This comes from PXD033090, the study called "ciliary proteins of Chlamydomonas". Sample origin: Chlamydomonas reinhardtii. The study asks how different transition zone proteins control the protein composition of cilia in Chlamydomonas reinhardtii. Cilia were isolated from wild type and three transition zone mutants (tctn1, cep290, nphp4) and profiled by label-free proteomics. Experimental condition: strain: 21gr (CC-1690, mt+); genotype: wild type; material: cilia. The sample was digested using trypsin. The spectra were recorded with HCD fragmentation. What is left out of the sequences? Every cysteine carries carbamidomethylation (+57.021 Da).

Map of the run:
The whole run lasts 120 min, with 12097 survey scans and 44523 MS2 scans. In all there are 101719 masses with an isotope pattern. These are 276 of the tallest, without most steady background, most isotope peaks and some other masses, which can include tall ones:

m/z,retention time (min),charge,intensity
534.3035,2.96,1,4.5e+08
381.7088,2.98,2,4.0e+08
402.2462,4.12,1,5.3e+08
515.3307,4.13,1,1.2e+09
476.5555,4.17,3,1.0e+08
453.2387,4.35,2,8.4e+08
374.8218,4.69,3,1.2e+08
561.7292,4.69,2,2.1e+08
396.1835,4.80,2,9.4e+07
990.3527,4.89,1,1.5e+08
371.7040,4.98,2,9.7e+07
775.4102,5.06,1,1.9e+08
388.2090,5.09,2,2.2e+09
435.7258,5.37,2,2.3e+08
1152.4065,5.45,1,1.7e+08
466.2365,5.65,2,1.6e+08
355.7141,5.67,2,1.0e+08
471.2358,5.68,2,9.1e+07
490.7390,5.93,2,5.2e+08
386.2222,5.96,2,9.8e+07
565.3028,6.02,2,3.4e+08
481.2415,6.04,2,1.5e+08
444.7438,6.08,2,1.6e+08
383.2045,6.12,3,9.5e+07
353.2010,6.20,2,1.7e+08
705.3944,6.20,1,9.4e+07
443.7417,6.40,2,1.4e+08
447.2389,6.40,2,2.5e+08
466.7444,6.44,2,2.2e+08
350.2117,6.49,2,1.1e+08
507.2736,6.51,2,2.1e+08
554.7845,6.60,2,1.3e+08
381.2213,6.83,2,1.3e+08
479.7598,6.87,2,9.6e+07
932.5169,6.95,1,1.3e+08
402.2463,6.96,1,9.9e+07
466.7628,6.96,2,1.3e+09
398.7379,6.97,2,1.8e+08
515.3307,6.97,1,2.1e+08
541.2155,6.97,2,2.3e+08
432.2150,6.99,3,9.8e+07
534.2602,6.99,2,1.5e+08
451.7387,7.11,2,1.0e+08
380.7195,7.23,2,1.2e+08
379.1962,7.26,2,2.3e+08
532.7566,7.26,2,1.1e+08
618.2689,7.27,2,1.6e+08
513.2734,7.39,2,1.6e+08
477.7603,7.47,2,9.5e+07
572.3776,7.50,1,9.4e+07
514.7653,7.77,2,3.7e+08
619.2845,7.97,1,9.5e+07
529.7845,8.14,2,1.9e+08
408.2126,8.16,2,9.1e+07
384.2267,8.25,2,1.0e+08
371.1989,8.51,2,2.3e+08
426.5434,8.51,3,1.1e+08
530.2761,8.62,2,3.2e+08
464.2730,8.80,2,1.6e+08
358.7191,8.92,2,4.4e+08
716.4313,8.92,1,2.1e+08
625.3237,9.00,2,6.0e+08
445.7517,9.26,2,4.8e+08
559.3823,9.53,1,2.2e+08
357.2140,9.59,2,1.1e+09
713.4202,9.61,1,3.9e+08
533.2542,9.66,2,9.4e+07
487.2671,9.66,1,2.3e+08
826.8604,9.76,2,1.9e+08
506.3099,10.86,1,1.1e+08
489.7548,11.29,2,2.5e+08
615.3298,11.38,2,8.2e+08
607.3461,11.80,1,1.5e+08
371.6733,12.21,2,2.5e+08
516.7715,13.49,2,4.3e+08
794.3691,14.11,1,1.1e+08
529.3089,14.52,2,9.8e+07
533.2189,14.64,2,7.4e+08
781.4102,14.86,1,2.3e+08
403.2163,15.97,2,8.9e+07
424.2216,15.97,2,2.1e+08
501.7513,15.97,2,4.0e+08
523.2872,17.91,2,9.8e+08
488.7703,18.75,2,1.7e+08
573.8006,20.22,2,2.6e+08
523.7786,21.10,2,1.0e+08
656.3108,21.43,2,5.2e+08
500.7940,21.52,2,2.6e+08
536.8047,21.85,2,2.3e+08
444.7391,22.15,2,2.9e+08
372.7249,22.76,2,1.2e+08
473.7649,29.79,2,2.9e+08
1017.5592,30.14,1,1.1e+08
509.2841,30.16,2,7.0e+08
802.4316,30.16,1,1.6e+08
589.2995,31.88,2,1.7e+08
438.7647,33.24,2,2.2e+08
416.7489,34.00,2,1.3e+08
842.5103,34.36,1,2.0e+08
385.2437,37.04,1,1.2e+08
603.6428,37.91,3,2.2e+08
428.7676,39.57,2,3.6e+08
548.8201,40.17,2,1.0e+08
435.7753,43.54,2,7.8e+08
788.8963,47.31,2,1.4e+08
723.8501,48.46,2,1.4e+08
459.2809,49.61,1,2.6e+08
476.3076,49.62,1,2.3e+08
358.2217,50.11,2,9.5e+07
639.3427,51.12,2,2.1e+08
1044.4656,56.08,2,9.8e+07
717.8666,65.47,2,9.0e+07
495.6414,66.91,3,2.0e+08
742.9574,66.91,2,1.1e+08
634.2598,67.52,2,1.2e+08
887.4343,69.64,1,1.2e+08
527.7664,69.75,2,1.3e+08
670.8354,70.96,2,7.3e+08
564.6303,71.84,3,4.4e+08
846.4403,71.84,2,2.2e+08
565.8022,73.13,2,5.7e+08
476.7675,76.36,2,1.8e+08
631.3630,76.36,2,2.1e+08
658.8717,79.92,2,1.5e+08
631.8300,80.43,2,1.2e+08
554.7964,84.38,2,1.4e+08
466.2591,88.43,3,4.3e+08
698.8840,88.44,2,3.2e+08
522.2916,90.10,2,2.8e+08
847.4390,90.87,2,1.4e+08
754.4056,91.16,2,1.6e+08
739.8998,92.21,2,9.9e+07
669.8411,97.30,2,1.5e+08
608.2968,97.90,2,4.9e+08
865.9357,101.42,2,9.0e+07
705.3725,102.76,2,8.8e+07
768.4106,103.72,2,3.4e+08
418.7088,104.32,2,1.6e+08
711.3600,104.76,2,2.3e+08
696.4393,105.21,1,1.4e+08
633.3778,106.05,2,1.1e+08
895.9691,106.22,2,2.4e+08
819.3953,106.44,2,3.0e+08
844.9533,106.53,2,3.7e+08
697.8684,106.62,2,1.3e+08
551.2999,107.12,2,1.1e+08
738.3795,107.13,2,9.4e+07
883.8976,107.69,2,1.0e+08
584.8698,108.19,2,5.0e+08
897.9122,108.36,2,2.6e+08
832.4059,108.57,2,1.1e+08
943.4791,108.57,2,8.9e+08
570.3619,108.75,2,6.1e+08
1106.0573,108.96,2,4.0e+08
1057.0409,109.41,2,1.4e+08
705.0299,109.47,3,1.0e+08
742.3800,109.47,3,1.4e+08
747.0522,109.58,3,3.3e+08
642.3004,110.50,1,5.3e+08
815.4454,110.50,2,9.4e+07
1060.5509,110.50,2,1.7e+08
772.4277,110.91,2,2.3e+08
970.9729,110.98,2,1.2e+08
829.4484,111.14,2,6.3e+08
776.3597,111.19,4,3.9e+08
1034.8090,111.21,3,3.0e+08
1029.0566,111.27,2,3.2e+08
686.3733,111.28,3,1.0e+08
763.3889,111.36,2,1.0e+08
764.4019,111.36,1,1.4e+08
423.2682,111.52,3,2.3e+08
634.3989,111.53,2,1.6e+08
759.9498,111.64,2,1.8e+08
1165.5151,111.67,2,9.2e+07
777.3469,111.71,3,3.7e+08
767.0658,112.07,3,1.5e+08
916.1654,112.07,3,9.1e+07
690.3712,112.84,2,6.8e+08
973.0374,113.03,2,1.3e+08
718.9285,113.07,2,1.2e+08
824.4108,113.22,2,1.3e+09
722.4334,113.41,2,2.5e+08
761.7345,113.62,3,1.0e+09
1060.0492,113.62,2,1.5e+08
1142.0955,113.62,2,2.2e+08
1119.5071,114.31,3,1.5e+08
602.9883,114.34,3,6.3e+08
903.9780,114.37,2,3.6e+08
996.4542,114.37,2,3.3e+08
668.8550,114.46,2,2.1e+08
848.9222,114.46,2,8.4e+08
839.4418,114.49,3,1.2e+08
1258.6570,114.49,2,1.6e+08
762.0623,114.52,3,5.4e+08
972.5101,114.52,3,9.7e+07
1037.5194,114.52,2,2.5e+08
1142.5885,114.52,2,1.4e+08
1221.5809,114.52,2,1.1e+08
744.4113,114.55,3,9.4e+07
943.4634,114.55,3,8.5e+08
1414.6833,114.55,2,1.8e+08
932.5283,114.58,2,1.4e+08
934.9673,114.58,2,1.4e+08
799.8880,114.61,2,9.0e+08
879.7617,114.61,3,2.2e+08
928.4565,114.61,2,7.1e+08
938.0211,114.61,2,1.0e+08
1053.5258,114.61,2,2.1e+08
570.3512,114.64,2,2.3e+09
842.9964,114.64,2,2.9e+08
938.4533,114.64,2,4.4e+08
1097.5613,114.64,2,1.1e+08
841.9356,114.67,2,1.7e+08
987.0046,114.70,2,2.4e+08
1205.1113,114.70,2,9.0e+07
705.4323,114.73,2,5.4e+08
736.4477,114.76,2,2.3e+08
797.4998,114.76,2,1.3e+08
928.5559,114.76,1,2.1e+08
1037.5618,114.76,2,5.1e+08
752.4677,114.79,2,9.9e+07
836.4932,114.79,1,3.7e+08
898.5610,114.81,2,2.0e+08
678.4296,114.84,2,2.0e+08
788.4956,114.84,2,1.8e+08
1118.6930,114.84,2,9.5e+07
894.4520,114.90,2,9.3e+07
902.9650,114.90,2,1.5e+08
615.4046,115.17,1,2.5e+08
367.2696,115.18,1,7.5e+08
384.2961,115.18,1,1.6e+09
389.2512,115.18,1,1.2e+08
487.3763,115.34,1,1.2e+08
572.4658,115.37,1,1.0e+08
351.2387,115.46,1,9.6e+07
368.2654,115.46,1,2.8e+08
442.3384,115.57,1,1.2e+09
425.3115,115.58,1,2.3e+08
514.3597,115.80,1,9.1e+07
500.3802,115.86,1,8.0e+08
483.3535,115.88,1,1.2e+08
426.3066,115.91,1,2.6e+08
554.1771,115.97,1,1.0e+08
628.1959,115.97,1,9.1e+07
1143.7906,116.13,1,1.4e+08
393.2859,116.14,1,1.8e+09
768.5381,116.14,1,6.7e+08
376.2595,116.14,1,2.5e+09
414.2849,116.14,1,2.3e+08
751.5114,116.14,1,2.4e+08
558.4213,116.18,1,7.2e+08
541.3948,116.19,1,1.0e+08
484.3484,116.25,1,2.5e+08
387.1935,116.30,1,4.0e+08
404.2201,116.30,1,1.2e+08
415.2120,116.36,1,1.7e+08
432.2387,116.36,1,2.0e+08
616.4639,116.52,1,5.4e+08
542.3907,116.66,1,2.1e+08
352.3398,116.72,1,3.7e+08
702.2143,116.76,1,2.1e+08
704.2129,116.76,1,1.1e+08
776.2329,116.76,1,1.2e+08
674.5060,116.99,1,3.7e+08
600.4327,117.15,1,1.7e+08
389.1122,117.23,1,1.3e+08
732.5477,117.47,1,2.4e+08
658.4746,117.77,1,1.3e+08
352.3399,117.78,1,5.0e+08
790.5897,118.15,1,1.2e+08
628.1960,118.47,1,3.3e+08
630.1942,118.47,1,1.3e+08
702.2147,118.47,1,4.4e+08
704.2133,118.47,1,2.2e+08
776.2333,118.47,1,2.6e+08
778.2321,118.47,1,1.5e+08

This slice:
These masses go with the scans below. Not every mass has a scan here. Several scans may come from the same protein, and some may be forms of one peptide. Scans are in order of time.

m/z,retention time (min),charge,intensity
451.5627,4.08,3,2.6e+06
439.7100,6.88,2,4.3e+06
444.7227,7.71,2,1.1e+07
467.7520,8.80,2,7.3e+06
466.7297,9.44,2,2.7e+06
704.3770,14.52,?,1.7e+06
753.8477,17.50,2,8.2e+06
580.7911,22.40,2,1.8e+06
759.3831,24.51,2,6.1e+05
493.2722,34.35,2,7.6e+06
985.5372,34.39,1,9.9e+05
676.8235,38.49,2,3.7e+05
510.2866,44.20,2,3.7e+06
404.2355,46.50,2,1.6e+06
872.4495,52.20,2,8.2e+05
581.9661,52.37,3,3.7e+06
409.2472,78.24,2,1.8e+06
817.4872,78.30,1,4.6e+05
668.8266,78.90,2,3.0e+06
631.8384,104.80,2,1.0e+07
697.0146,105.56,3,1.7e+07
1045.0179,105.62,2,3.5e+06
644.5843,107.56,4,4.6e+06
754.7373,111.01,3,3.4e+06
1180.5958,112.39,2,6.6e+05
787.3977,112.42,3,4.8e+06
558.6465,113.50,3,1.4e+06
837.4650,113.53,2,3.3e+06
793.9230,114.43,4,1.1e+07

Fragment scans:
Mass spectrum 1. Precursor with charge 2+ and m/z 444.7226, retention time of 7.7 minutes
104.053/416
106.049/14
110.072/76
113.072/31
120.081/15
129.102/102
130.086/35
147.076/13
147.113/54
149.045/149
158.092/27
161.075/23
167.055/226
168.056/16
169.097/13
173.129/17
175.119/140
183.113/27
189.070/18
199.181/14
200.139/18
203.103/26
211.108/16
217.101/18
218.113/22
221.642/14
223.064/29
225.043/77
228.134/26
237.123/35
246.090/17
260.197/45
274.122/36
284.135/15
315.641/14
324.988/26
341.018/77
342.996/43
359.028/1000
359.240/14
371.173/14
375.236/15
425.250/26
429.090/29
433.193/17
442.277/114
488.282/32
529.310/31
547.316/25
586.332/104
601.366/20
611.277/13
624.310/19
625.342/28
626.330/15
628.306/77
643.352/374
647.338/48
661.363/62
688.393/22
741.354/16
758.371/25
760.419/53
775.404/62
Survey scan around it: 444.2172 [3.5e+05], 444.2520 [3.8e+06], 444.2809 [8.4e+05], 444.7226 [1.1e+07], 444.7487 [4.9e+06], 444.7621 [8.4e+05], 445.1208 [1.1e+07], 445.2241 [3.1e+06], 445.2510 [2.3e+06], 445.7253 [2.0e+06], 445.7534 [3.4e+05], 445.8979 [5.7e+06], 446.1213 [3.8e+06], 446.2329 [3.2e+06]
Interpreted peaks: 175.119 -> y1, 442.277 -> y4, 529.310 -> y5, 586.332 -> y6, 643.352 -> y7, 246.090 -> b3, 158.092 -> y1-NH3, 425.250 -> y4-NH3, 625.342 -> y7-H2O, 626.330 -> y7-NH3, 104.053 -> imm M
Candidates: {"GGMGGSPAVR": "high"}

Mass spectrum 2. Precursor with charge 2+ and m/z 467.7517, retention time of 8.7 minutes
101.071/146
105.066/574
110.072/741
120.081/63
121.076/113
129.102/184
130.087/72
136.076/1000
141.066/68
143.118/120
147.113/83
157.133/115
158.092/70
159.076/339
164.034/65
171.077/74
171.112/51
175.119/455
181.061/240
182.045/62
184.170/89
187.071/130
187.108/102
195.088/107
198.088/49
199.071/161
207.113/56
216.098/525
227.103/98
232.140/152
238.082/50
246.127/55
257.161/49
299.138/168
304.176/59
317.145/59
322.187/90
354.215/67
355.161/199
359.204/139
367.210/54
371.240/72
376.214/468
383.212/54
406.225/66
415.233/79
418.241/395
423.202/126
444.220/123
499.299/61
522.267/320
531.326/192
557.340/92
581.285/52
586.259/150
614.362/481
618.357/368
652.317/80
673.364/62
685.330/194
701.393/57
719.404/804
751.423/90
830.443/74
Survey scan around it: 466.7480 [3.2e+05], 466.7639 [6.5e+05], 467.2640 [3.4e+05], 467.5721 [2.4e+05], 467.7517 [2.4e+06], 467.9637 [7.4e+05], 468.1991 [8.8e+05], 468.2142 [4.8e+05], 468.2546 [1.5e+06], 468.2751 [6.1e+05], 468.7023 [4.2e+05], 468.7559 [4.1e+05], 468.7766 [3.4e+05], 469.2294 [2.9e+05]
Interpreted peaks: 175.119 -> y1, 418.241 -> y4, 531.326 -> y5, 618.357 -> y6, 719.404 -> y7, 216.098 -> b2, 317.145 -> b3, 158.092 -> y1-NH3, 257.161 -> y2-NH3, 701.393 -> y7-H2O, 830.443 -> y8-NH3, 415.233 -> y8-H2O^2, 198.088 -> b2-H2O, 199.071 -> b2-NH3, 299.138 -> b3-H2O, 101.071 -> imm Q
Candidates: {"SQTSLGSVR": "high"}

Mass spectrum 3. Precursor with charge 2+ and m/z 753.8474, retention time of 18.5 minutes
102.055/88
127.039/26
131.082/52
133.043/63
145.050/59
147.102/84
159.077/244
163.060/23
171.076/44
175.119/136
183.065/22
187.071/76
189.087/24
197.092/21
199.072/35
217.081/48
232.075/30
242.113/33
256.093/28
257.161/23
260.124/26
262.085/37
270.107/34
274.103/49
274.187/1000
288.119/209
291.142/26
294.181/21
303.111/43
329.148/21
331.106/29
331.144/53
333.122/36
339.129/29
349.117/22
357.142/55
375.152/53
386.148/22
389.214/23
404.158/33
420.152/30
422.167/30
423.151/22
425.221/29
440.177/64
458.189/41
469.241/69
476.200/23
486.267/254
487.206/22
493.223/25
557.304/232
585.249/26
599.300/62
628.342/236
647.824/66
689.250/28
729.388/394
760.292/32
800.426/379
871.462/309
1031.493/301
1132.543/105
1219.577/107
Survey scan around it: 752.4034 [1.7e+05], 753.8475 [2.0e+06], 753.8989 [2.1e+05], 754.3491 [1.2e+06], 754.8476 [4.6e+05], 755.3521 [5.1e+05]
Interpreted peaks: 175.119 -> y1, 274.187 -> y2, 389.214 -> y3, 486.267 -> y4, 557.304 -> y5, 628.342 -> y6, 729.388 -> y7, 800.426 -> y8, 871.462 -> y9, 1031.493 -> y10, 1132.543 -> y11, 1219.577 -> y12, 159.077 -> b2, 288.119 -> b3, 375.152 -> b4, 476.200 -> b5, 257.161 -> y2-NH3, 469.241 -> y4-NH3, 270.107 -> b3-H2O, 357.142 -> b4-H2O, 458.189 -> b5-H2O, 689.250 -> b7-H2O, 760.292 -> b8-H2O, 131.082 -> a2, 260.124 -> a3, 171.076 -> int. ST-H2O, 187.071 -> int. GE, 189.087 -> int. ST, 199.072 -> int. ES-H2O, 217.081 -> int. ES, 232.075 -> int. CA, 256.093 -> int. GES-H2O, 262.085 -> int. TC, 274.103 -> int. GES, 303.111 -> int. CAA, 331.106 -> int. STC-H2O, 333.122 -> int. TCA, 349.117 -> int. STC, 404.158 -> int. TCAA, 420.152 -> int. STCA, 102.055 -> imm E, 133.043 -> imm C(cam)
Candidates: {"TGESTCAATAAPDVR": "high"}

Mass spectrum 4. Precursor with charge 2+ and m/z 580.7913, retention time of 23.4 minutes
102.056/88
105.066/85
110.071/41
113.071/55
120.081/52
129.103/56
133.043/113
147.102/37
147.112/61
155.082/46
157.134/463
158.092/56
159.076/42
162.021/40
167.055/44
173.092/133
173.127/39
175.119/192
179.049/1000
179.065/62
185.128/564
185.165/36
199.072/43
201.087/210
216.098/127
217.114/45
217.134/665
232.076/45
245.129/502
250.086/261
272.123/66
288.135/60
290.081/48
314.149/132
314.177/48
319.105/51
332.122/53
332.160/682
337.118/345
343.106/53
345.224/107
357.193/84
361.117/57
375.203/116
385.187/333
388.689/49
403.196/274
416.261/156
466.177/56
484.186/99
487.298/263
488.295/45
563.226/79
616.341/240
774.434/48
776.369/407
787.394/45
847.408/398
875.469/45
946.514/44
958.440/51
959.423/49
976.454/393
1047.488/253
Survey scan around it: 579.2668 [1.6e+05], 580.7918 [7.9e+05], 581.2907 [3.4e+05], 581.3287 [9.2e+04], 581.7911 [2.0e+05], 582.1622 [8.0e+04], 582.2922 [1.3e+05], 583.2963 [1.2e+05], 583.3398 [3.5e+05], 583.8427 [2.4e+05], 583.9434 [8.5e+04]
Interpreted peaks: 175.119 -> y1, 345.224 -> y3, 416.261 -> y4, 487.298 -> y5, 616.341 -> y6, 776.369 -> y7, 388.689 -> y7^2, 847.408 -> y8, 976.454 -> y9, 1047.488 -> y10, 185.128 -> b2, 158.092 -> y1-NH3, 958.440 -> y9-H2O, 959.423 -> y9-NH3, 157.134 -> a2, 272.123 -> int. AEA, 343.106 -> int. EAC-H2O, 361.117 -> int. EAC, 102.056 -> imm E, 133.043 -> imm C(cam)
Candidates: {"IAEACEAAGIR": "high"}

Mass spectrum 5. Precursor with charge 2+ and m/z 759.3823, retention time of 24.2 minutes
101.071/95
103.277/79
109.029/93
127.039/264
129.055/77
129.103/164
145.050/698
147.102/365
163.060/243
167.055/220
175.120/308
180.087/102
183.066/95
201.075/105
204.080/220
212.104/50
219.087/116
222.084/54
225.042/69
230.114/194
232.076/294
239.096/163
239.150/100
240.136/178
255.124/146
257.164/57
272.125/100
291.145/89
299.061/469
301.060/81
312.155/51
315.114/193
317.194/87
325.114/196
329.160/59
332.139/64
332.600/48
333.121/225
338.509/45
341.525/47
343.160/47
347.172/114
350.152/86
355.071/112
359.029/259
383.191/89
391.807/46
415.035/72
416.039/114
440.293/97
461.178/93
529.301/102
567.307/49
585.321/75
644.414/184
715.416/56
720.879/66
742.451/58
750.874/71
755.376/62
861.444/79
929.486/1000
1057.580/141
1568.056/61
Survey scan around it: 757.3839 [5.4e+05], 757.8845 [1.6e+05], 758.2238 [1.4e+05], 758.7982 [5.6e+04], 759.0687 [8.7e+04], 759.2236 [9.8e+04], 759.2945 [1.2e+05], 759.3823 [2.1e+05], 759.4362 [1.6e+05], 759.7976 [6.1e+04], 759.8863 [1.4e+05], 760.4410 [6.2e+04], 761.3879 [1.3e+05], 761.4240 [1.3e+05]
Interpreted peaks: 175.120 -> y1, 317.194 -> y3, 929.486 -> y8, 1057.580 -> y9, 529.301 -> y9^2, 232.076 -> b2, 333.121 -> b3, 461.178 -> b4, 315.114 -> b3-H2O, 204.080 -> a2, 750.874 -> parent-NH3^2, 272.125 -> int. EAA, 101.071 -> imm Q
Candidates: {"CATQKPLCLEAAR": "high"}

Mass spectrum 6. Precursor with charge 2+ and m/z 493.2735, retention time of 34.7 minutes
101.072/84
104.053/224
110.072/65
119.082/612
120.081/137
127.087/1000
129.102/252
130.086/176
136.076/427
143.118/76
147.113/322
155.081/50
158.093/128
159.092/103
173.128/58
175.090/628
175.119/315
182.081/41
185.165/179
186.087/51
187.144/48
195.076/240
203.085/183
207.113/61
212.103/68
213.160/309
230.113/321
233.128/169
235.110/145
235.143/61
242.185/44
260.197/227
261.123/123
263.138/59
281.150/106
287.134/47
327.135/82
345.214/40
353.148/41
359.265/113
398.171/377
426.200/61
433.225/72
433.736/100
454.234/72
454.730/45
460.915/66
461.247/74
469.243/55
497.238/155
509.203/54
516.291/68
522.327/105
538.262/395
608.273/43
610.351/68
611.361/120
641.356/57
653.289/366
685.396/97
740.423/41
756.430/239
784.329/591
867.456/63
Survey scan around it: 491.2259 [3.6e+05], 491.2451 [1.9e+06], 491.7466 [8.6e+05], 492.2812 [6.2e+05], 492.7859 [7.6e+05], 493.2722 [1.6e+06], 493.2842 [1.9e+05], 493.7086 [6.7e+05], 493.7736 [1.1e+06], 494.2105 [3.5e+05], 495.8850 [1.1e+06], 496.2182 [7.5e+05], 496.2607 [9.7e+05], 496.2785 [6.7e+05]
Interpreted peaks: 147.113 -> y1, 260.197 -> y2, 359.265 -> y3, 522.327 -> y4, 685.396 -> y5, 756.430 -> y6, 230.113 -> b2, 129.102 -> y1-H2O, 130.086 -> y1-NH3, 242.185 -> y2-H2O, 867.456 -> y7-NH3, 212.103 -> b2-H2O, 101.072 -> imm Q, 136.076 -> imm Y
Candidates: {"TQAYYVIK": "high"}

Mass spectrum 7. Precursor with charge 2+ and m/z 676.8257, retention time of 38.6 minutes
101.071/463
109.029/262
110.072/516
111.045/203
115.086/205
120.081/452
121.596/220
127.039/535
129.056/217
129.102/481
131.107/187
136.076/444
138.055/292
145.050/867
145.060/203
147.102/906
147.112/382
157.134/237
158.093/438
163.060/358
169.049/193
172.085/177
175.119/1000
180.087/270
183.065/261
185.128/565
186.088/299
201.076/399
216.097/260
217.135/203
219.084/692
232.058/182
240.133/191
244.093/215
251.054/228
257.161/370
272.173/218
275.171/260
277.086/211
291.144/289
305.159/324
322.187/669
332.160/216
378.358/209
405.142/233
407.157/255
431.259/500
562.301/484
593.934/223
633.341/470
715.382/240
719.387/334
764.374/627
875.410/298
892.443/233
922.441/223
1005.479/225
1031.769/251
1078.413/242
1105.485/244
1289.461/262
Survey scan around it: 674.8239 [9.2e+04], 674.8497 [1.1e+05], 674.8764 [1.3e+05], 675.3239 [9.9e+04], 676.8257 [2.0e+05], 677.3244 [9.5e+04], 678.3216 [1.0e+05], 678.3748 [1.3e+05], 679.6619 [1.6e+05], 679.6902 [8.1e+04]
Interpreted peaks: 147.112 -> y1, 275.171 -> y2, 431.259 -> y4, 562.301 -> y5, 633.341 -> y6, 764.374 -> y7, 892.443 -> y8, 185.128 -> b2, 332.160 -> b3, 129.102 -> y1-H2O, 257.161 -> y2-H2O, 875.410 -> y8-NH3, 157.134 -> a2, 405.142 -> int. M[Oxidation]EQ, 101.071 -> imm Q
Candidates: {"LAM[Oxidation]EQMAMGVQK": "high"}

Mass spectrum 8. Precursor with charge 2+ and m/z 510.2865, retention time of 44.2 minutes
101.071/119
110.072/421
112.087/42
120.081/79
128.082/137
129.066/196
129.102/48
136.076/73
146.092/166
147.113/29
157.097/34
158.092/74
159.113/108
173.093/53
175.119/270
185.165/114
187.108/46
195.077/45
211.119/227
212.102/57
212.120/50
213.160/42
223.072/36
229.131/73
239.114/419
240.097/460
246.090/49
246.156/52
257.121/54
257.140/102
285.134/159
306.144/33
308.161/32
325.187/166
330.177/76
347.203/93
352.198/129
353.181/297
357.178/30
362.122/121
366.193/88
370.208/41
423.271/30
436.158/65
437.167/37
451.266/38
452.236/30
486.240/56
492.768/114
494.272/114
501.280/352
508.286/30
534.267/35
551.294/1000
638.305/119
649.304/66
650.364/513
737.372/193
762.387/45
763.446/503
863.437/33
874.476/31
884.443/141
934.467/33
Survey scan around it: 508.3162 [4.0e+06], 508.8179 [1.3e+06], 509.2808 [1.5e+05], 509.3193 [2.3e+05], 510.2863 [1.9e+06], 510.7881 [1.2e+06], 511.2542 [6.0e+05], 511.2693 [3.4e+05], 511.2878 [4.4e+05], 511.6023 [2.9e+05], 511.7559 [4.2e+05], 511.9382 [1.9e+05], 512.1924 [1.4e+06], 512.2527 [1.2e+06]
Interpreted peaks: 175.119 -> y1, 246.156 -> y2, 347.203 -> y3, 494.272 -> y4, 551.294 -> y5, 650.364 -> y6, 763.446 -> y7, 257.121 -> b2, 370.208 -> b3, 158.092 -> y1-NH3, 330.177 -> y3-NH3, 534.267 -> y5-NH3, 874.476 -> y8-NH3, 239.114 -> b2-H2O, 240.097 -> b2-NH3, 352.198 -> b3-H2O, 353.181 -> b3-NH3, 451.266 -> b4-H2O, 508.286 -> b5-H2O, 101.071 -> a1, 229.131 -> a2, 501.280 -> parent-H2O^2, 129.102 -> int. VG-CO, 157.097 -> int. VG, 173.093 -> int. TA, 185.165 -> int. LV-CO, 213.160 -> int. LV, 306.144 -> int. GFT, 112.087 -> imm R-NH3, 120.081 -> imm F
Candidates: {"QQLVGFTAR": "high"}

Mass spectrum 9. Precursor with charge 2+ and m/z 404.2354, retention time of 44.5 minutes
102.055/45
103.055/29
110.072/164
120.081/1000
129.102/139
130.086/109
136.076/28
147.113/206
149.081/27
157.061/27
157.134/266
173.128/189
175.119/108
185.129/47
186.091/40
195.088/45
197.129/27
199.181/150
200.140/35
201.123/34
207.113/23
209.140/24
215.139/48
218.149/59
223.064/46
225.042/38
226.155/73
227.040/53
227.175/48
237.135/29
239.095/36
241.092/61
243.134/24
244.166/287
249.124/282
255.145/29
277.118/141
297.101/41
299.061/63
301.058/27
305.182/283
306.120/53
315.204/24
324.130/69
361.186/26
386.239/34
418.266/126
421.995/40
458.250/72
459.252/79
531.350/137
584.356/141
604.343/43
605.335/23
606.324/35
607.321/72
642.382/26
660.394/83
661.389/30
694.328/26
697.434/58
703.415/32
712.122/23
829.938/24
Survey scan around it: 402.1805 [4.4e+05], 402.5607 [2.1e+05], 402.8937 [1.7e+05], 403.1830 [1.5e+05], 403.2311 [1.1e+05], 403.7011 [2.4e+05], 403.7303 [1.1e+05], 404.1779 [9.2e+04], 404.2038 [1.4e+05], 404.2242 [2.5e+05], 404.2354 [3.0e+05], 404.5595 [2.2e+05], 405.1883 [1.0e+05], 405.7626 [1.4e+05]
Interpreted peaks: 147.113 -> y1, 218.149 -> y2, 305.182 -> y3, 418.266 -> y4, 531.350 -> y5, 660.394 -> y6, 277.118 -> b2, 129.102 -> y1-H2O, 130.086 -> y1-NH3, 200.140 -> y2-H2O, 201.123 -> y2-NH3, 642.382 -> y6-H2O, 249.124 -> a2, 199.181 -> int. II-CO, 215.139 -> int. EI-CO, 227.175 -> int. II, 243.134 -> int. EI, 102.055 -> imm E, 120.081 -> imm F
Candidates: {"FEIISAK": "high"}

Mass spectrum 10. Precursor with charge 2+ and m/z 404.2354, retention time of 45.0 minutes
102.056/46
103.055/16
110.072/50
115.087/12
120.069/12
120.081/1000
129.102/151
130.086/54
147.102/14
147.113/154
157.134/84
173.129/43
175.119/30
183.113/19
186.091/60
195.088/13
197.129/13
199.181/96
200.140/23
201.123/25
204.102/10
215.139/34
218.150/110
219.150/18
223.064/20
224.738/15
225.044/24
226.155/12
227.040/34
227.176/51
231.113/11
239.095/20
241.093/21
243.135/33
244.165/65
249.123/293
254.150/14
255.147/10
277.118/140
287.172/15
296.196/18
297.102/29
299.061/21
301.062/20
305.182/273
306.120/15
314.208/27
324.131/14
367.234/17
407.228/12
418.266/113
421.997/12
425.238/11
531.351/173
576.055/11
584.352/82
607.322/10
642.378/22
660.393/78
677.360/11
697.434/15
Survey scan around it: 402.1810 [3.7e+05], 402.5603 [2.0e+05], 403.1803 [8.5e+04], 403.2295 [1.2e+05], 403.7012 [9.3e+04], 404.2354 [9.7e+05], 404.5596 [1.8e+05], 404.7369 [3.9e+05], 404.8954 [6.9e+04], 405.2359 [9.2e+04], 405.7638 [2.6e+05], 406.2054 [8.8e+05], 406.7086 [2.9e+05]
The same precursor as scan 9. The peaks in common include scan 9's b2, y1, y2, y3, y4, y5 and y6.
Interpreted peaks: 147.113 -> y1, 218.150 -> y2, 305.182 -> y3, 418.266 -> y4, 531.351 -> y5, 660.393 -> y6, 277.118 -> b2, 129.102 -> y1-H2O, 130.086 -> y1-NH3, 200.140 -> y2-H2O, 201.123 -> y2-NH3, 287.172 -> y3-H2O, 642.378 -> y6-H2O, 249.123 -> a2, 199.181 -> int. II-CO, 215.139 -> int. EI-CO, 227.176 -> int. II, 243.135 -> int. EI, 296.196 -> int. IIS-H2O, 314.208 -> int. IIS, 102.056 -> imm E, 120.081 -> imm F
Candidates: {"FEIISAK": "high"}

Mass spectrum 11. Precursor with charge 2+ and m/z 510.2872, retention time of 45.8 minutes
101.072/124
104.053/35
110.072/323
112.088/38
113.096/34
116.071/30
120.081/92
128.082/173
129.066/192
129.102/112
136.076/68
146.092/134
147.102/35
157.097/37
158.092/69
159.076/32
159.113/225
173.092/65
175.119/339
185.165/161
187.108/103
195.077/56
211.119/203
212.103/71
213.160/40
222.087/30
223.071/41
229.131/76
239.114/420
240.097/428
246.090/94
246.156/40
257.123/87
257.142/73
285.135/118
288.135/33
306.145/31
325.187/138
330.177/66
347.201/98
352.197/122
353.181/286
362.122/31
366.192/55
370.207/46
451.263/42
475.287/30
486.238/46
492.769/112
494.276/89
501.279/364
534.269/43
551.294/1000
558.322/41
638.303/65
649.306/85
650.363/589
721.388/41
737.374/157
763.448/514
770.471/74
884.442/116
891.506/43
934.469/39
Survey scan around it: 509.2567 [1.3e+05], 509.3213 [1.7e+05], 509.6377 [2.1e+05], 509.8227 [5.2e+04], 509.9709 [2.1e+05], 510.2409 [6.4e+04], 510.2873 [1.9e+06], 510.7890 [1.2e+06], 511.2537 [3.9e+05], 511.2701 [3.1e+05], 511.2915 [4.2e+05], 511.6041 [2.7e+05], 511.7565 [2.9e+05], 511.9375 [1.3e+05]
Same precursor as scan 8, but 2 min later. Recurring here: scan 8's b3, y1, y2, y3, y4, y5, y6 and y7.
Interpreted peaks: 175.119 -> y1, 246.156 -> y2, 347.201 -> y3, 494.276 -> y4, 551.294 -> y5, 650.363 -> y6, 763.448 -> y7, 891.506 -> y8, 257.123 -> b2, 370.207 -> b3, 158.092 -> y1-NH3, 330.177 -> y3-NH3, 534.269 -> y5-NH3, 239.114 -> b2-H2O, 240.097 -> b2-NH3, 352.197 -> b3-H2O, 353.181 -> b3-NH3, 451.263 -> b4-H2O, 101.072 -> a1, 229.131 -> a2, 501.279 -> parent-H2O^2, 129.102 -> int. VG-CO, 157.097 -> int. VG, 173.092 -> int. TA, 185.165 -> int. LV-CO, 213.160 -> int. LV, 288.135 -> int. GFT-H2O, 306.145 -> int. GFT, 112.088 -> imm R-NH3, 120.081 -> imm F
Candidates: {"QQLVGFTAR": "high"}

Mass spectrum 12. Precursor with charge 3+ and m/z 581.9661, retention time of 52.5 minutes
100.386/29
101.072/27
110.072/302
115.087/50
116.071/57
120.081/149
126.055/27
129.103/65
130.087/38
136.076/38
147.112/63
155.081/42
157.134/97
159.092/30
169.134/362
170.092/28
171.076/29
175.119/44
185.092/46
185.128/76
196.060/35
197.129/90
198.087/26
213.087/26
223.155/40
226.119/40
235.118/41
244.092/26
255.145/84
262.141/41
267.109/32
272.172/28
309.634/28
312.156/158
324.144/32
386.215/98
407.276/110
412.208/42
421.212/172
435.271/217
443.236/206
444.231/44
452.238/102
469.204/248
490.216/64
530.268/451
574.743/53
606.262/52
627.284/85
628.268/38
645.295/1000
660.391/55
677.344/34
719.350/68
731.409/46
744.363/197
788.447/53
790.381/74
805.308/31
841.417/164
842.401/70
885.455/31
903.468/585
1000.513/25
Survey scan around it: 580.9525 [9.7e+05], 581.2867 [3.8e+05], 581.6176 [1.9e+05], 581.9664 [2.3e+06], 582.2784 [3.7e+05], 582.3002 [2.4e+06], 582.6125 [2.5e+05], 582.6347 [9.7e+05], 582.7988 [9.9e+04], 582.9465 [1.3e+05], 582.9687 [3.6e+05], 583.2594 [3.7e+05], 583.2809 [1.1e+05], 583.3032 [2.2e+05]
Interpreted peaks: 175.119 -> y1, 272.172 -> y2, 386.215 -> y4, 443.236 -> y5, 530.268 -> y6, 645.295 -> y7, 744.363 -> y8, 841.417 -> y9, 421.212 -> y9^2, 185.128 -> b2, 435.271 -> b4, 788.447 -> b9, 903.468 -> b10, 452.238 -> b10^2, 1000.513 -> b11, 255.145 -> y2-NH3, 627.284 -> y7-H2O, 628.268 -> y7-NH3, 412.208 -> y9-H2O^2, 885.455 -> b10-H2O, 157.134 -> a2, 407.276 -> a4, 155.081 -> int. PG, 169.134 -> int. PV-CO, 185.092 -> int. DP-CO, 197.129 -> int. PV, 213.087 -> int. DP, 226.119 -> int. PGA, 235.118 -> int. HP, 244.092 -> int. AGD, 312.156 -> int. DPV, 469.204 -> int. PGAAGD, 110.072 -> imm H
Candidates: {"LALHPGAAGDPVDSGGGPR": "high"}

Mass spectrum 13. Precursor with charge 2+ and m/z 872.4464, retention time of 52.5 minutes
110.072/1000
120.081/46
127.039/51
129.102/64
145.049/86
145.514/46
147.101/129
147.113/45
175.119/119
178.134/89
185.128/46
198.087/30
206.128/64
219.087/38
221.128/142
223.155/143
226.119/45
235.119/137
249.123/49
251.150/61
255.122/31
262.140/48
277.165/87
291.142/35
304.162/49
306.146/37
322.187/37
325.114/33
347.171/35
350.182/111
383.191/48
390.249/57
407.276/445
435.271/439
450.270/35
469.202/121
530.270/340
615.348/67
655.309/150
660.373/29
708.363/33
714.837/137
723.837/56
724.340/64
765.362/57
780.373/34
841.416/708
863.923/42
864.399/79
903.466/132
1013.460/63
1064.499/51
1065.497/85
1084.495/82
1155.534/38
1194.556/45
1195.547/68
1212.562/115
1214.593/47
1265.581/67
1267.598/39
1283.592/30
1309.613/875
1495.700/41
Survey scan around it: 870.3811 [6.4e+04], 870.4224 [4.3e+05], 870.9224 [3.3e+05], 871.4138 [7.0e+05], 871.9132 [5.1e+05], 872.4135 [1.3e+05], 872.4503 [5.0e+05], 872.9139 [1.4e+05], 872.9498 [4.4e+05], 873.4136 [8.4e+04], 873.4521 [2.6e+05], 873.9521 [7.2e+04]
Same neutral mass as scan 12, in a different charge state and at about the same time. The peaks in common include that scan's b2, b4, b10, y1, y6 and y9.
Interpreted peaks: 175.119 -> y1, 530.270 -> y6, 841.416 -> y9, 1013.460 -> y11, 1084.495 -> y12, 1155.534 -> y13, 1212.562 -> y14, 1309.613 -> y15, 655.309 -> y15^2, 723.837 -> y16^2, 780.373 -> y17^2, 185.128 -> b2, 435.271 -> b4, 660.373 -> b7, 903.466 -> b10, 1194.556 -> y14-H2O, 1195.547 -> y14-NH3, 714.837 -> y16-H2O^2, 407.276 -> a4, 863.923 -> parent-NH3^2, 223.155 -> int. LH-CO, 226.119 -> int. PGA, 235.119 -> int. HP, 251.150 -> int. LH, 322.187 -> int. ALH, 469.202 -> int. PGAAGD, 110.072 -> imm H, 724.340 -> y16^2 M+1
Candidates: {"LALHPGAAGDPVDSGGGPR": "high"}

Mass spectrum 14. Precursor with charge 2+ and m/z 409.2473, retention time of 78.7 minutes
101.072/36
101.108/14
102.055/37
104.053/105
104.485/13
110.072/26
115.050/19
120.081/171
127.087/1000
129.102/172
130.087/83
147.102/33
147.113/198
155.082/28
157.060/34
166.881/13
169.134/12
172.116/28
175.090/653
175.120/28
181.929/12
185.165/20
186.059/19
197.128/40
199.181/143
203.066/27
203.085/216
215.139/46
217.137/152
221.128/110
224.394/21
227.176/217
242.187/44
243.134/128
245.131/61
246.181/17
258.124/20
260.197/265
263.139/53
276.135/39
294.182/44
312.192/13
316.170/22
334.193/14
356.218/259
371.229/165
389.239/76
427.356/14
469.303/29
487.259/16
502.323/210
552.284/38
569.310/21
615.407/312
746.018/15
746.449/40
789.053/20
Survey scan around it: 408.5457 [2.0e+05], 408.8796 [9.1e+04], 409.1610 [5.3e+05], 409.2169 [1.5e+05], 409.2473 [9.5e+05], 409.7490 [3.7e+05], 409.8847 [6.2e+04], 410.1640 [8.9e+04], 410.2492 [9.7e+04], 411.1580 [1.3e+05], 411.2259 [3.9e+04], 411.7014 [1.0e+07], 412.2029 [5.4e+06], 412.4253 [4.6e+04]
Interpreted peaks: 147.113 -> y1, 260.197 -> y2, 389.239 -> y3, 502.323 -> y4, 615.407 -> y5, 746.449 -> y6, 203.085 -> b2, 316.170 -> b3, 129.102 -> y1-H2O, 130.087 -> y1-NH3, 242.187 -> y2-H2O, 371.229 -> y3-H2O, 175.090 -> a2, 199.181 -> int. LL-CO, 215.139 -> int. LE-CO, 217.137 -> int. ML-CO, 227.176 -> int. LL, 243.134 -> int. LE, 245.131 -> int. ML, 356.218 -> int. LLE, 469.303 -> int. LLEL, 487.259 -> int. MLLE, 101.108 -> imm K, 102.055 -> imm E, 104.053 -> imm M
Candidates: {"AMLLELK": "high"}

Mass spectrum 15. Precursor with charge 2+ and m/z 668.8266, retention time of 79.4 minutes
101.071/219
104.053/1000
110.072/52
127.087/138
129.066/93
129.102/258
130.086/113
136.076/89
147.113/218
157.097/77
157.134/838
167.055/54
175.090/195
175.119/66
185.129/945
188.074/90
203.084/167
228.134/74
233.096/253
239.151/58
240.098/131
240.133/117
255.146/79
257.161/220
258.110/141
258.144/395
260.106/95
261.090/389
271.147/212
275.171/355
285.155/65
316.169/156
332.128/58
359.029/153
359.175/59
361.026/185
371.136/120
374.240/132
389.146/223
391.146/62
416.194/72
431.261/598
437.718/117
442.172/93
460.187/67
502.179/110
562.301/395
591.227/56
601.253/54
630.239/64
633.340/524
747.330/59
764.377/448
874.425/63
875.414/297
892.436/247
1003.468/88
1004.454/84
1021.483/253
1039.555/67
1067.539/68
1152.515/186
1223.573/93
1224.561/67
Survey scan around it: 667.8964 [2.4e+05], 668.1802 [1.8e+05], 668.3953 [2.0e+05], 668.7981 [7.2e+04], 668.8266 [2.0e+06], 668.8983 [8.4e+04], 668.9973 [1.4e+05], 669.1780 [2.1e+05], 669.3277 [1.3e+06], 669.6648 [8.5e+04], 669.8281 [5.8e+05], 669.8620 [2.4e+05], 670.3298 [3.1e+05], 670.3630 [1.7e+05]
Against scan 7, this peptide measures about 16.00 Da lighter. The peaks in common include that scan's b2, y1, y2, y4, y5, y6, y7 and y8. Moved by the same mass: that scan's b3 to 316.169.
Interpreted peaks: 147.113 -> y1, 275.171 -> y2, 374.240 -> y3, 431.261 -> y4, 562.301 -> y5, 633.340 -> y6, 764.377 -> y7, 892.436 -> y8, 1021.483 -> y9, 1152.515 -> y10, 185.129 -> b2, 316.169 -> b3, 129.102 -> y1-H2O, 130.086 -> y1-NH3, 257.161 -> y2-H2O, 258.144 -> y2-NH3, 875.414 -> y8-NH3, 1003.468 -> y9-H2O, 1004.454 -> y9-NH3, 157.134 -> a2, 157.097 -> int. GV, 175.090 -> int. AM-CO, 203.084 -> int. AM, 228.134 -> int. VQ, 233.096 -> int. ME-CO, 240.098 -> int. EQ-H2O, 258.110 -> int. EQ, 260.106 -> int. QM, 261.090 -> int. ME, 285.155 -> int. GVQ, 332.128 -> int. AME, 359.175 -> int. AMGV, 371.136 -> int. MEQ-H2O, 389.146 -> int. MEQ, 391.146 -> int. MAMG, 416.194 -> int. MGVQ, 460.187 -> int. AMEQ, 101.071 -> imm Q, 104.053 -> imm M
Candidates: {"LAMEQMAMGVQK": "high"}

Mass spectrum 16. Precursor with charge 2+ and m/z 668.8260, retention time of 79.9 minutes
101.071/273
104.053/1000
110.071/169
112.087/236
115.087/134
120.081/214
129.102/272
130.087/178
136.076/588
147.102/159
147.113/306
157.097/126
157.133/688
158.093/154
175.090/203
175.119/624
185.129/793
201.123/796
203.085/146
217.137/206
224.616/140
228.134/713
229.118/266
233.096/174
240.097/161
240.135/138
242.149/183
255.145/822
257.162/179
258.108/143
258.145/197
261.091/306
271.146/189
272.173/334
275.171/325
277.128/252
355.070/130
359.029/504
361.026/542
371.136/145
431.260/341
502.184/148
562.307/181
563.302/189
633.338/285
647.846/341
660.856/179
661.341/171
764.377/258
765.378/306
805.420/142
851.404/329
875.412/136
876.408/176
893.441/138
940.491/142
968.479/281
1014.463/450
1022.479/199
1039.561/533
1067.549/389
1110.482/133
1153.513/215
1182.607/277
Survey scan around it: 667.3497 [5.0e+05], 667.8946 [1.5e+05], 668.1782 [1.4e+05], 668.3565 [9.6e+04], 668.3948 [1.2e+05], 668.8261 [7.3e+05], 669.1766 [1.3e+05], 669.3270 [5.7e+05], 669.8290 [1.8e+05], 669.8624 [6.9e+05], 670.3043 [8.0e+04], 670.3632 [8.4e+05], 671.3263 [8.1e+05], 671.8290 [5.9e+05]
The same precursor as scan 15. Recurring here: that scan's b2, y1, y2, y4, y5, y6 and y7.
Interpreted peaks: 147.113 -> y1, 275.171 -> y2, 431.260 -> y4, 562.307 -> y5, 633.338 -> y6, 764.377 -> y7, 185.129 -> b2, 129.102 -> y1-H2O, 130.087 -> y1-NH3, 257.162 -> y2-H2O, 258.145 -> y2-NH3, 875.412 -> y8-NH3, 157.133 -> a2, 101.071 -> imm Q, 104.053 -> imm M
Candidates: {"LAMEQMAMGVQK": "high"}

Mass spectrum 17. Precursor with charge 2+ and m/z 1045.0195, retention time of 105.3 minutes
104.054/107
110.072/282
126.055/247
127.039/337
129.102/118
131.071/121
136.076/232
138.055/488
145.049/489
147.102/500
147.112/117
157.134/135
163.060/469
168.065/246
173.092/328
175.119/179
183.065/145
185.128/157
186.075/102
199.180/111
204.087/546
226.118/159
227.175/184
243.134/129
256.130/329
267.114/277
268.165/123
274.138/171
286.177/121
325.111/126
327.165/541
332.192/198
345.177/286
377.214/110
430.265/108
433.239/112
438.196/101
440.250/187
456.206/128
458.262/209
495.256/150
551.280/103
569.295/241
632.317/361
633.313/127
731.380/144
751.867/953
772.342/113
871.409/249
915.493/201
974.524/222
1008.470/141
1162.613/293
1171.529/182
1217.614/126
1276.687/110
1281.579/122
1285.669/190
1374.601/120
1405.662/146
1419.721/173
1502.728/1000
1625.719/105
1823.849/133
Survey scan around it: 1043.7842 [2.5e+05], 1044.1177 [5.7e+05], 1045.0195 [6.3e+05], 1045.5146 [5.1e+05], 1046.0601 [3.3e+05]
Interpreted peaks: 147.112 -> y1, 332.192 -> y3, 495.256 -> y4, 632.317 -> y5, 731.380 -> y6, 915.493 -> y8, 1405.662 -> y12, 1502.728 -> y13, 751.867 -> y13^2, 173.092 -> b2, 274.138 -> b3, 345.177 -> b4, 458.262 -> b5, 129.102 -> y1-H2O, 256.130 -> b3-H2O, 327.165 -> b4-H2O, 440.250 -> b5-H2O, 569.295 -> b6-H2O, 430.265 -> a5, 157.134 -> int. AL-CO, 185.128 -> int. AL, 243.134 -> int. LE, 268.165 -> int. TAL-H2O, 286.177 -> int. TAL, 110.072 -> imm H, 136.076 -> imm Y
Candidates: {"TATALEPPYDDAIVHYGQK": "high"}

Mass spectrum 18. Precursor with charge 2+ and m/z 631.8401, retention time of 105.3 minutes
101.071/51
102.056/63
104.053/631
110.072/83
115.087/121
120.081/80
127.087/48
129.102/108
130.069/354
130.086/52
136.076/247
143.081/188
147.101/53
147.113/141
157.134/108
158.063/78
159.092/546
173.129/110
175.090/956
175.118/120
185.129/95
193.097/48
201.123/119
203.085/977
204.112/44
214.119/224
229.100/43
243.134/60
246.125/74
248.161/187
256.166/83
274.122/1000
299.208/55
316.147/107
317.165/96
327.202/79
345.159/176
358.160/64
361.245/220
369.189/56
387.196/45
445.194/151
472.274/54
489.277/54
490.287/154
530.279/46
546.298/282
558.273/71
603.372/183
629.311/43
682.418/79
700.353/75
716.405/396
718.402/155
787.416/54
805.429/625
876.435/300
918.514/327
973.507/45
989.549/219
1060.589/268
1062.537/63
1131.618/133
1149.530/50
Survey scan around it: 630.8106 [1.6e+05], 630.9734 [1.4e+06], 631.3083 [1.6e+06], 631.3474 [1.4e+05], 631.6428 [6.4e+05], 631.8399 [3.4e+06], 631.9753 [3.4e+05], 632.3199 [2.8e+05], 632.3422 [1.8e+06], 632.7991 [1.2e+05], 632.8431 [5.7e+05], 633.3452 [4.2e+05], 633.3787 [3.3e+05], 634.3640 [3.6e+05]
Interpreted peaks: 147.113 -> y1, 248.161 -> y2, 361.245 -> y3, 490.287 -> y4, 603.372 -> y5, 718.402 -> y6, 805.429 -> y7, 918.514 -> y8, 989.549 -> y9, 1060.589 -> y10, 1131.618 -> y11, 203.085 -> b2, 274.122 -> b3, 345.159 -> b4, 129.102 -> y1-H2O, 130.086 -> y1-NH3, 472.274 -> y4-H2O, 787.416 -> y7-H2O, 175.090 -> a2, 246.125 -> a3, 317.165 -> a4, 115.087 -> int. AA-CO, 143.081 -> int. AA, 157.134 -> int. AL-CO, 173.129 -> int. LS-CO, 185.129 -> int. AL, 201.123 -> int. LS, 214.119 -> int. AAA, 243.134 -> int. LE, 256.166 -> int. AAL, 327.202 -> int. AAAL, 358.160 -> int. DLE, 445.194 -> int. SDLE, 102.056 -> imm E, 104.053 -> imm M
Candidates: {"MAAALSDLELTK": "high"}

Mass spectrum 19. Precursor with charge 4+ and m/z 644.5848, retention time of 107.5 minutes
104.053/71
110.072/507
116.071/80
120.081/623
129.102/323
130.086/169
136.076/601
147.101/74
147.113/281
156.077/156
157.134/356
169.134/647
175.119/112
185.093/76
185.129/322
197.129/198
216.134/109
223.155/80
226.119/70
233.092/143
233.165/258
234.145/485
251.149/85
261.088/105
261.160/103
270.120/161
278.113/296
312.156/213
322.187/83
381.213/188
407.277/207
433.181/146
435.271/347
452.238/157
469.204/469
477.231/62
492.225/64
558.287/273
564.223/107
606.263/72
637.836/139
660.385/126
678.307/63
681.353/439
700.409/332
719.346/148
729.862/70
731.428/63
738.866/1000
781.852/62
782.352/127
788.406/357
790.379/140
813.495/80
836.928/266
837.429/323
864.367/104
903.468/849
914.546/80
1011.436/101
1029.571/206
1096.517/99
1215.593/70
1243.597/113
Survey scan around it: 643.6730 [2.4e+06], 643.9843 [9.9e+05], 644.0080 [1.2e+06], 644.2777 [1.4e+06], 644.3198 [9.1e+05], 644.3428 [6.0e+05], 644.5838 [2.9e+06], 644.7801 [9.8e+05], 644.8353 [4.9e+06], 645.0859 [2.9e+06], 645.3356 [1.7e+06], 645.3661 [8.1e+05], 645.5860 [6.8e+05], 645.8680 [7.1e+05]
Against scan 13, this peptide measures about 831.43 Da heavier. Shared peaks include scan 13's b2, b4, b7 and b10.
Interpreted peaks: 147.113 -> y1, 234.145 -> y2, 381.213 -> y3, 637.836 -> y12^2, 681.353 -> y13^2, 738.866 -> y14^2, 788.406 -> y15^2, 836.928 -> y16^2, 558.287 -> y16^3, 185.129 -> b2, 435.271 -> b4, 660.385 -> b7, 903.468 -> b10, 452.238 -> b10^2, 129.102 -> y1-H2O, 130.086 -> y1-NH3, 216.134 -> y2-H2O, 729.862 -> y14-H2O^2, 157.134 -> a2, 407.277 -> a4, 169.134 -> int. PV-CO, 197.129 -> int. PV, 223.155 -> int. LH-CO, 226.119 -> int. PGA, 233.165 -> int. LF-CO, 251.149 -> int. LH, 261.160 -> int. LF, 312.156 -> int. DPV, 322.187 -> int. ALH, 469.204 -> int. PGAAGD, 110.072 -> imm H, 120.081 -> imm F, 837.429 -> y16^2 M+1
Candidates: {"LALHPGAAGDPVDSGGGPRPVCLFSK": "fairly high"}

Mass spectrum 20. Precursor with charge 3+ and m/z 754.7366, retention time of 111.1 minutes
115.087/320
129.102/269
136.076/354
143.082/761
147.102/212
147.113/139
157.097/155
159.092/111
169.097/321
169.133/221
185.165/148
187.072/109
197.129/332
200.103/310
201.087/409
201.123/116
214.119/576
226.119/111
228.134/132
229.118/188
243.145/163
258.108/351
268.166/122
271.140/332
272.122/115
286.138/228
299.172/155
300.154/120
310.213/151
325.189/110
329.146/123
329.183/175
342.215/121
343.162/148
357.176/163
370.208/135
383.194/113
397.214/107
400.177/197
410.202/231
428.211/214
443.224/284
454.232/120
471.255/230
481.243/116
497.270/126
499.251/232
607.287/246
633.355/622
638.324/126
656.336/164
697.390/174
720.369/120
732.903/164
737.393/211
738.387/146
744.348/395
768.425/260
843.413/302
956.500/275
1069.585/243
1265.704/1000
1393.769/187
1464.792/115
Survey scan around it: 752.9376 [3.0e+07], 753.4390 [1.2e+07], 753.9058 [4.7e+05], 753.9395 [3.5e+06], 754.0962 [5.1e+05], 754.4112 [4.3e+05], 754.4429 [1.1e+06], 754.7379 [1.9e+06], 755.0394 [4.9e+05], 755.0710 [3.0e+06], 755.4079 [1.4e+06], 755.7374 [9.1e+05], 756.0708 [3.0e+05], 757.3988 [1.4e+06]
Interpreted peaks: 147.113 -> y1, 607.287 -> y5, 744.348 -> y6, 843.413 -> y7, 956.500 -> y8, 1069.585 -> y9, 1265.704 -> y11, 633.355 -> y11^2, 1393.769 -> y13, 697.390 -> y13^2, 1464.792 -> y14, 732.903 -> y14^2, 768.425 -> y15^2, 143.082 -> b2, 214.119 -> b3, 343.162 -> b4, 499.251 -> b6, 129.102 -> y1-H2O, 481.243 -> b6-H2O, 115.087 -> a2, 471.255 -> a6, 157.097 -> int. GV, 169.097 -> int. AP, 169.133 -> int. PV-CO, 187.072 -> int. EG, 197.129 -> int. PV, 200.103 -> int. AAG, 201.087 -> int. AE, 201.123 -> int. VE-CO, 226.119 -> int. GAP, 229.118 -> int. VE, 258.108 -> int. AEG, 268.166 -> int. APV, 271.140 -> int. AAGA, 272.122 -> int. AAE, 286.138 -> int. EGV, 299.172 -> int. VAAG, 300.154 -> int. EVA, 310.213 -> int. PVL, 325.189 -> int. GAPV, 329.146 -> int. AAEG, 357.176 -> int. AEGV
Candidates: {"AAAEGVEVAAGAPVLLVHCATQK": "high"}

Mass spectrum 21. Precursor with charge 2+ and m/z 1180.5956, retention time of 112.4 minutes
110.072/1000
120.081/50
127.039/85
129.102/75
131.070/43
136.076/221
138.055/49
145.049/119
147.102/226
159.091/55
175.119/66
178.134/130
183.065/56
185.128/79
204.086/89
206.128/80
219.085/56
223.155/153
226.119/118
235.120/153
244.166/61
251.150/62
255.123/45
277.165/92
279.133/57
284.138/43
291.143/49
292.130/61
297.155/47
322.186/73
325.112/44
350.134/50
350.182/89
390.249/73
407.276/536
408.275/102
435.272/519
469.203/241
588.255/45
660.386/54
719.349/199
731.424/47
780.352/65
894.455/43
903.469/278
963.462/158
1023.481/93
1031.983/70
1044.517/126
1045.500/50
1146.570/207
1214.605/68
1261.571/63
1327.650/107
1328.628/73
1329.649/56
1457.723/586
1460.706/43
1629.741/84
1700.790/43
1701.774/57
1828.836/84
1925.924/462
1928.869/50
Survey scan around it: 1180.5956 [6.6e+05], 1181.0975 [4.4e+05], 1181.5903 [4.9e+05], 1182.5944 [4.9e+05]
Against scan 19, the neutral mass is about 215.13 Da lighter. Recurring here: that scan's b2, b4, b7 and b10.
Interpreted peaks: 1146.570 -> y11, 1457.723 -> y14, 1629.741 -> y16, 1700.790 -> y17, 1828.836 -> y19, 1925.924 -> y20, 963.462 -> y20^2, 1031.983 -> y21^2, 185.128 -> b2, 435.272 -> b4, 660.386 -> b7, 731.424 -> b8, 903.469 -> b10, 1214.605 -> b13, 1023.481 -> y21-NH3^2, 407.276 -> a4, 223.155 -> int. LH-CO, 226.119 -> int. PGA, 235.120 -> int. HP, 251.150 -> int. LH, 297.155 -> int. PGAA, 322.186 -> int. ALH, 469.203 -> int. PGAAGD, 110.072 -> imm H, 120.081 -> imm F
Candidates: {"LALHPGAAGDPVDSGGGPRPVCLF": "fairly high"}

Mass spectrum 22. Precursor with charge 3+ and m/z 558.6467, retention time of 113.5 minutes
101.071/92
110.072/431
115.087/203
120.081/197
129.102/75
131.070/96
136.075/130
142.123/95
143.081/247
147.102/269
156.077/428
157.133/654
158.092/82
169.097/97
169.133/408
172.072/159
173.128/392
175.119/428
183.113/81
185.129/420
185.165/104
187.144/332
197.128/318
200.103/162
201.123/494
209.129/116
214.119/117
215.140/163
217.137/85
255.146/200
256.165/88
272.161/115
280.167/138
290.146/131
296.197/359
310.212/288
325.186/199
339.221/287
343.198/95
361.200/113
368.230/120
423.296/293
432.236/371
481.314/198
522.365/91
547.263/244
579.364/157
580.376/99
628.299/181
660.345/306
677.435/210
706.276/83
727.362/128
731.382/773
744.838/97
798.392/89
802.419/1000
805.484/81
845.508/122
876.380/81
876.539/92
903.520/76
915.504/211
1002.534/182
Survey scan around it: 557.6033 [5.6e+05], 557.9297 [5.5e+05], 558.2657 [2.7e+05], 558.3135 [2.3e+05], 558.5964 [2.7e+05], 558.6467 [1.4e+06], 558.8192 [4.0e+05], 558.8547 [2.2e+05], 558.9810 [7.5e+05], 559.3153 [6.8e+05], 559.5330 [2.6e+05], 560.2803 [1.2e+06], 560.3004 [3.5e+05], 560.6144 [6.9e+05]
Relative to scan 20, the neutral mass is about 588.27 Da lighter. The peaks in common include scan 20's b2 and b3. Moved by the same mass: that scan's y6 to 156.077 (y1 here), y7 to 255.146 (y2 here), y8 to 368.230 (y3 here), y9 to 481.314 (y4 here), y11 to 677.435 (y6 here).
Interpreted peaks: 156.077 -> y1, 255.146 -> y2, 368.230 -> y3, 481.314 -> y4, 580.376 -> y5, 677.435 -> y6, 339.221 -> y6^2, 876.539 -> y9, 143.081 -> b2, 214.119 -> b3, 628.299 -> b7, 727.362 -> b8, 798.392 -> b9, 115.087 -> a2, 200.103 -> int. AAG, 310.212 -> int. PVL, 325.186 -> int. GAPV, 423.296 -> int. PVLL, 522.365 -> int. PVLLV, 110.072 -> imm H
Candidates: {"AAAEGVEVAAGAPVLLVH": "high"}

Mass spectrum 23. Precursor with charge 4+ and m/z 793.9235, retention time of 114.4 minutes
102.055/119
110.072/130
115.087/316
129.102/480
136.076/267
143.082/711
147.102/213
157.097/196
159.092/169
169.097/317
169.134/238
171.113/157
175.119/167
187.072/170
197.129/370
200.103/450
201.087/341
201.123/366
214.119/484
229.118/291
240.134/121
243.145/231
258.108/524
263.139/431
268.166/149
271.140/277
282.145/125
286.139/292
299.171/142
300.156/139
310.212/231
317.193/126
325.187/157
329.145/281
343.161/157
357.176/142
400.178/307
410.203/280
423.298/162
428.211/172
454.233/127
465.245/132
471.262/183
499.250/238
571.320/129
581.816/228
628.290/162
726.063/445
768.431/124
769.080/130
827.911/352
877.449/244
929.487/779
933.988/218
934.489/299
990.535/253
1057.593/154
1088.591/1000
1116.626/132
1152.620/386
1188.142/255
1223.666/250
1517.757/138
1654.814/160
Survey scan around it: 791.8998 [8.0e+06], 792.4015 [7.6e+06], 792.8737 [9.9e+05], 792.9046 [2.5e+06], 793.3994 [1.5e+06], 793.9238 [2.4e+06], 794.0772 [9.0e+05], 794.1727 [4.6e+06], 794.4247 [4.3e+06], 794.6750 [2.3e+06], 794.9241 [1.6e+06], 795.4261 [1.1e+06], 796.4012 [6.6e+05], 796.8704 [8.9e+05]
Relative to scan 20, the neutral mass is about 910.48 Da heavier. Recurring here: that scan's b2, b3, b4 and b6. Moved by the same mass, divided by the ion's charge: scan 20's y5 to 1517.757 (y13 here), y6 to 1654.814 (y14 here), y11^2 to 1088.591 (y19^2 here), y13^2 to 1152.620 (y21^2 here), y14^2 to 1188.142 (y22^2 here).
Interpreted peaks: 175.119 -> y1, 317.193 -> y3, 929.487 -> y8, 465.245 -> y8^2, 1517.757 -> y13, 1654.814 -> y14, 827.911 -> y14^2, 877.449 -> y15^2, 933.988 -> y16^2, 990.535 -> y17^2, 1088.591 -> y19^2, 726.063 -> y19^3, 1152.620 -> y21^2, 1188.142 -> y22^2, 1223.666 -> y23^2, 143.082 -> b2, 214.119 -> b3, 343.161 -> b4, 499.250 -> b6, 628.290 -> b7, 115.087 -> a2, 129.102 -> int. GV-CO, 157.097 -> int. GV, 169.097 -> int. AP, 169.134 -> int. PV-CO, 171.113 -> int. VA, 187.072 -> int. EG, 197.129 -> int. PV, 200.103 -> int. AAG, 201.087 -> int. AE, 201.123 -> int. VE-CO, 229.118 -> int. VE, 258.108 -> int. AEG, 268.166 -> int. APV, 271.140 -> int. AAGA, 282.145 -> int. EVA-H2O, 286.139 -> int. EGV, 299.171 -> int. VAAG, 300.156 -> int. EVA, 310.212 -> int. PVL, 325.187 -> int. GAPV, 329.145 -> int. AAEG, 357.176 -> int. AEGV, 423.298 -> int. PVLL, 102.055 -> imm E, 110.072 -> imm H, 934.489 -> y16^2 M+1
Candidates: {"AAAEGVEVAAGAPVLLVHCATQKPLCLEAAR": "high"}

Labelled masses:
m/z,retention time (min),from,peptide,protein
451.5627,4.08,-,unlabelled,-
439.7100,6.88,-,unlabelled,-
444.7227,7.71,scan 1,GGMGGSPAVR,CCDC39
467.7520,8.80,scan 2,SQTSLGSVR,CCDC39
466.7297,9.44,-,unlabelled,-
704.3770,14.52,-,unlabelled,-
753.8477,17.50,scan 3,TGESTCAATAAPDVR,Uncharacterized protein (A8HRH3)
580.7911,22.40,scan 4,IAEACEAAGIR,CCDC39
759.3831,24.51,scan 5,CATQKPLCLEAAR,Uncharacterized protein (A8HRH3)
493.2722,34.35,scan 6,TQAYYVIK,CCDC39
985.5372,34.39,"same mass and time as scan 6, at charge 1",TQAYYVIK,CCDC39
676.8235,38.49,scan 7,LAM[Oxidation]EQMAMGVQK,Uncharacterized protein (A8HRH3)
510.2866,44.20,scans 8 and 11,QQLVGFTAR,Uncharacterized protein (A8HRH3)
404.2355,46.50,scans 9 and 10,FEIISAK,CCDC39
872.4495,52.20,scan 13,LALHPGAAGDPVDSGGGPR,Uncharacterized protein (A8HRH3)
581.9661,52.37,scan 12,LALHPGAAGDPVDSGGGPR,Uncharacterized protein (A8HRH3)
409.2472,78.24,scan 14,AMLLELK,CCDC39
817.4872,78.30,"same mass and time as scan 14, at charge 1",AMLLELK,CCDC39
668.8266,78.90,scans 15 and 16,LAMEQMAMGVQK,Uncharacterized protein (A8HRH3)
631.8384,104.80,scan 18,MAAALSDLELTK,Uncharacterized protein (A8HRH3)
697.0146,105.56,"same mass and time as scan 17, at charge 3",TATALEPPYDDAIVHYGQK,Uncharacterized protein (A8HRH3)
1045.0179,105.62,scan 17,TATALEPPYDDAIVHYGQK,Uncharacterized protein (A8HRH3)
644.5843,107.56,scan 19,LALHPGAAGDPVDSGGGPRPVCLFSK,Uncharacterized protein (A8HRH3)
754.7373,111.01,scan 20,AAAEGVEVAAGAPVLLVHCATQK,Uncharacterized protein (A8HRH3)
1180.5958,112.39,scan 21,LALHPGAAGDPVDSGGGPRPVCLF,Uncharacterized protein (A8HRH3)
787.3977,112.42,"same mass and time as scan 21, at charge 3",LALHPGAAGDPVDSGGGPRPVCLF,Uncharacterized protein (A8HRH3)
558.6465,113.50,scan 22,AAAEGVEVAAGAPVLLVH,Uncharacterized protein (A8HRH3)
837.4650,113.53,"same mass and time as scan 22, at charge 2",AAAEGVEVAAGAPVLLVH,Uncharacterized protein (A8HRH3)
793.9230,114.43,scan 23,AAAEGVEVAAGAPVLLVHCATQKPLCLEAAR,Uncharacterized protein (A8HRH3)

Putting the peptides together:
- Scans 1, 2, 4, 6, 9, 10 and 14: 6 peptides of Coiled-coil domain-containing protein 39 (CCDC39, A8IQE0). These scans cover residues 621-627, 640-647, 812-818, 829-839, 860-868 and 879-888 of its 894 residues.
- Scans 3, 5, 7, 8, 11, 12, 13, 15, 16, 17, 18, 19, 20, 21, 22 and 23: 12 peptides of Uncharacterized protein (CHLRE_13g564400v5, A8HRH3). These scans cover residues 48-59, 94-108, 126-144, 147-172, 185-193, 212-242 and 265-276 of its 403 residues.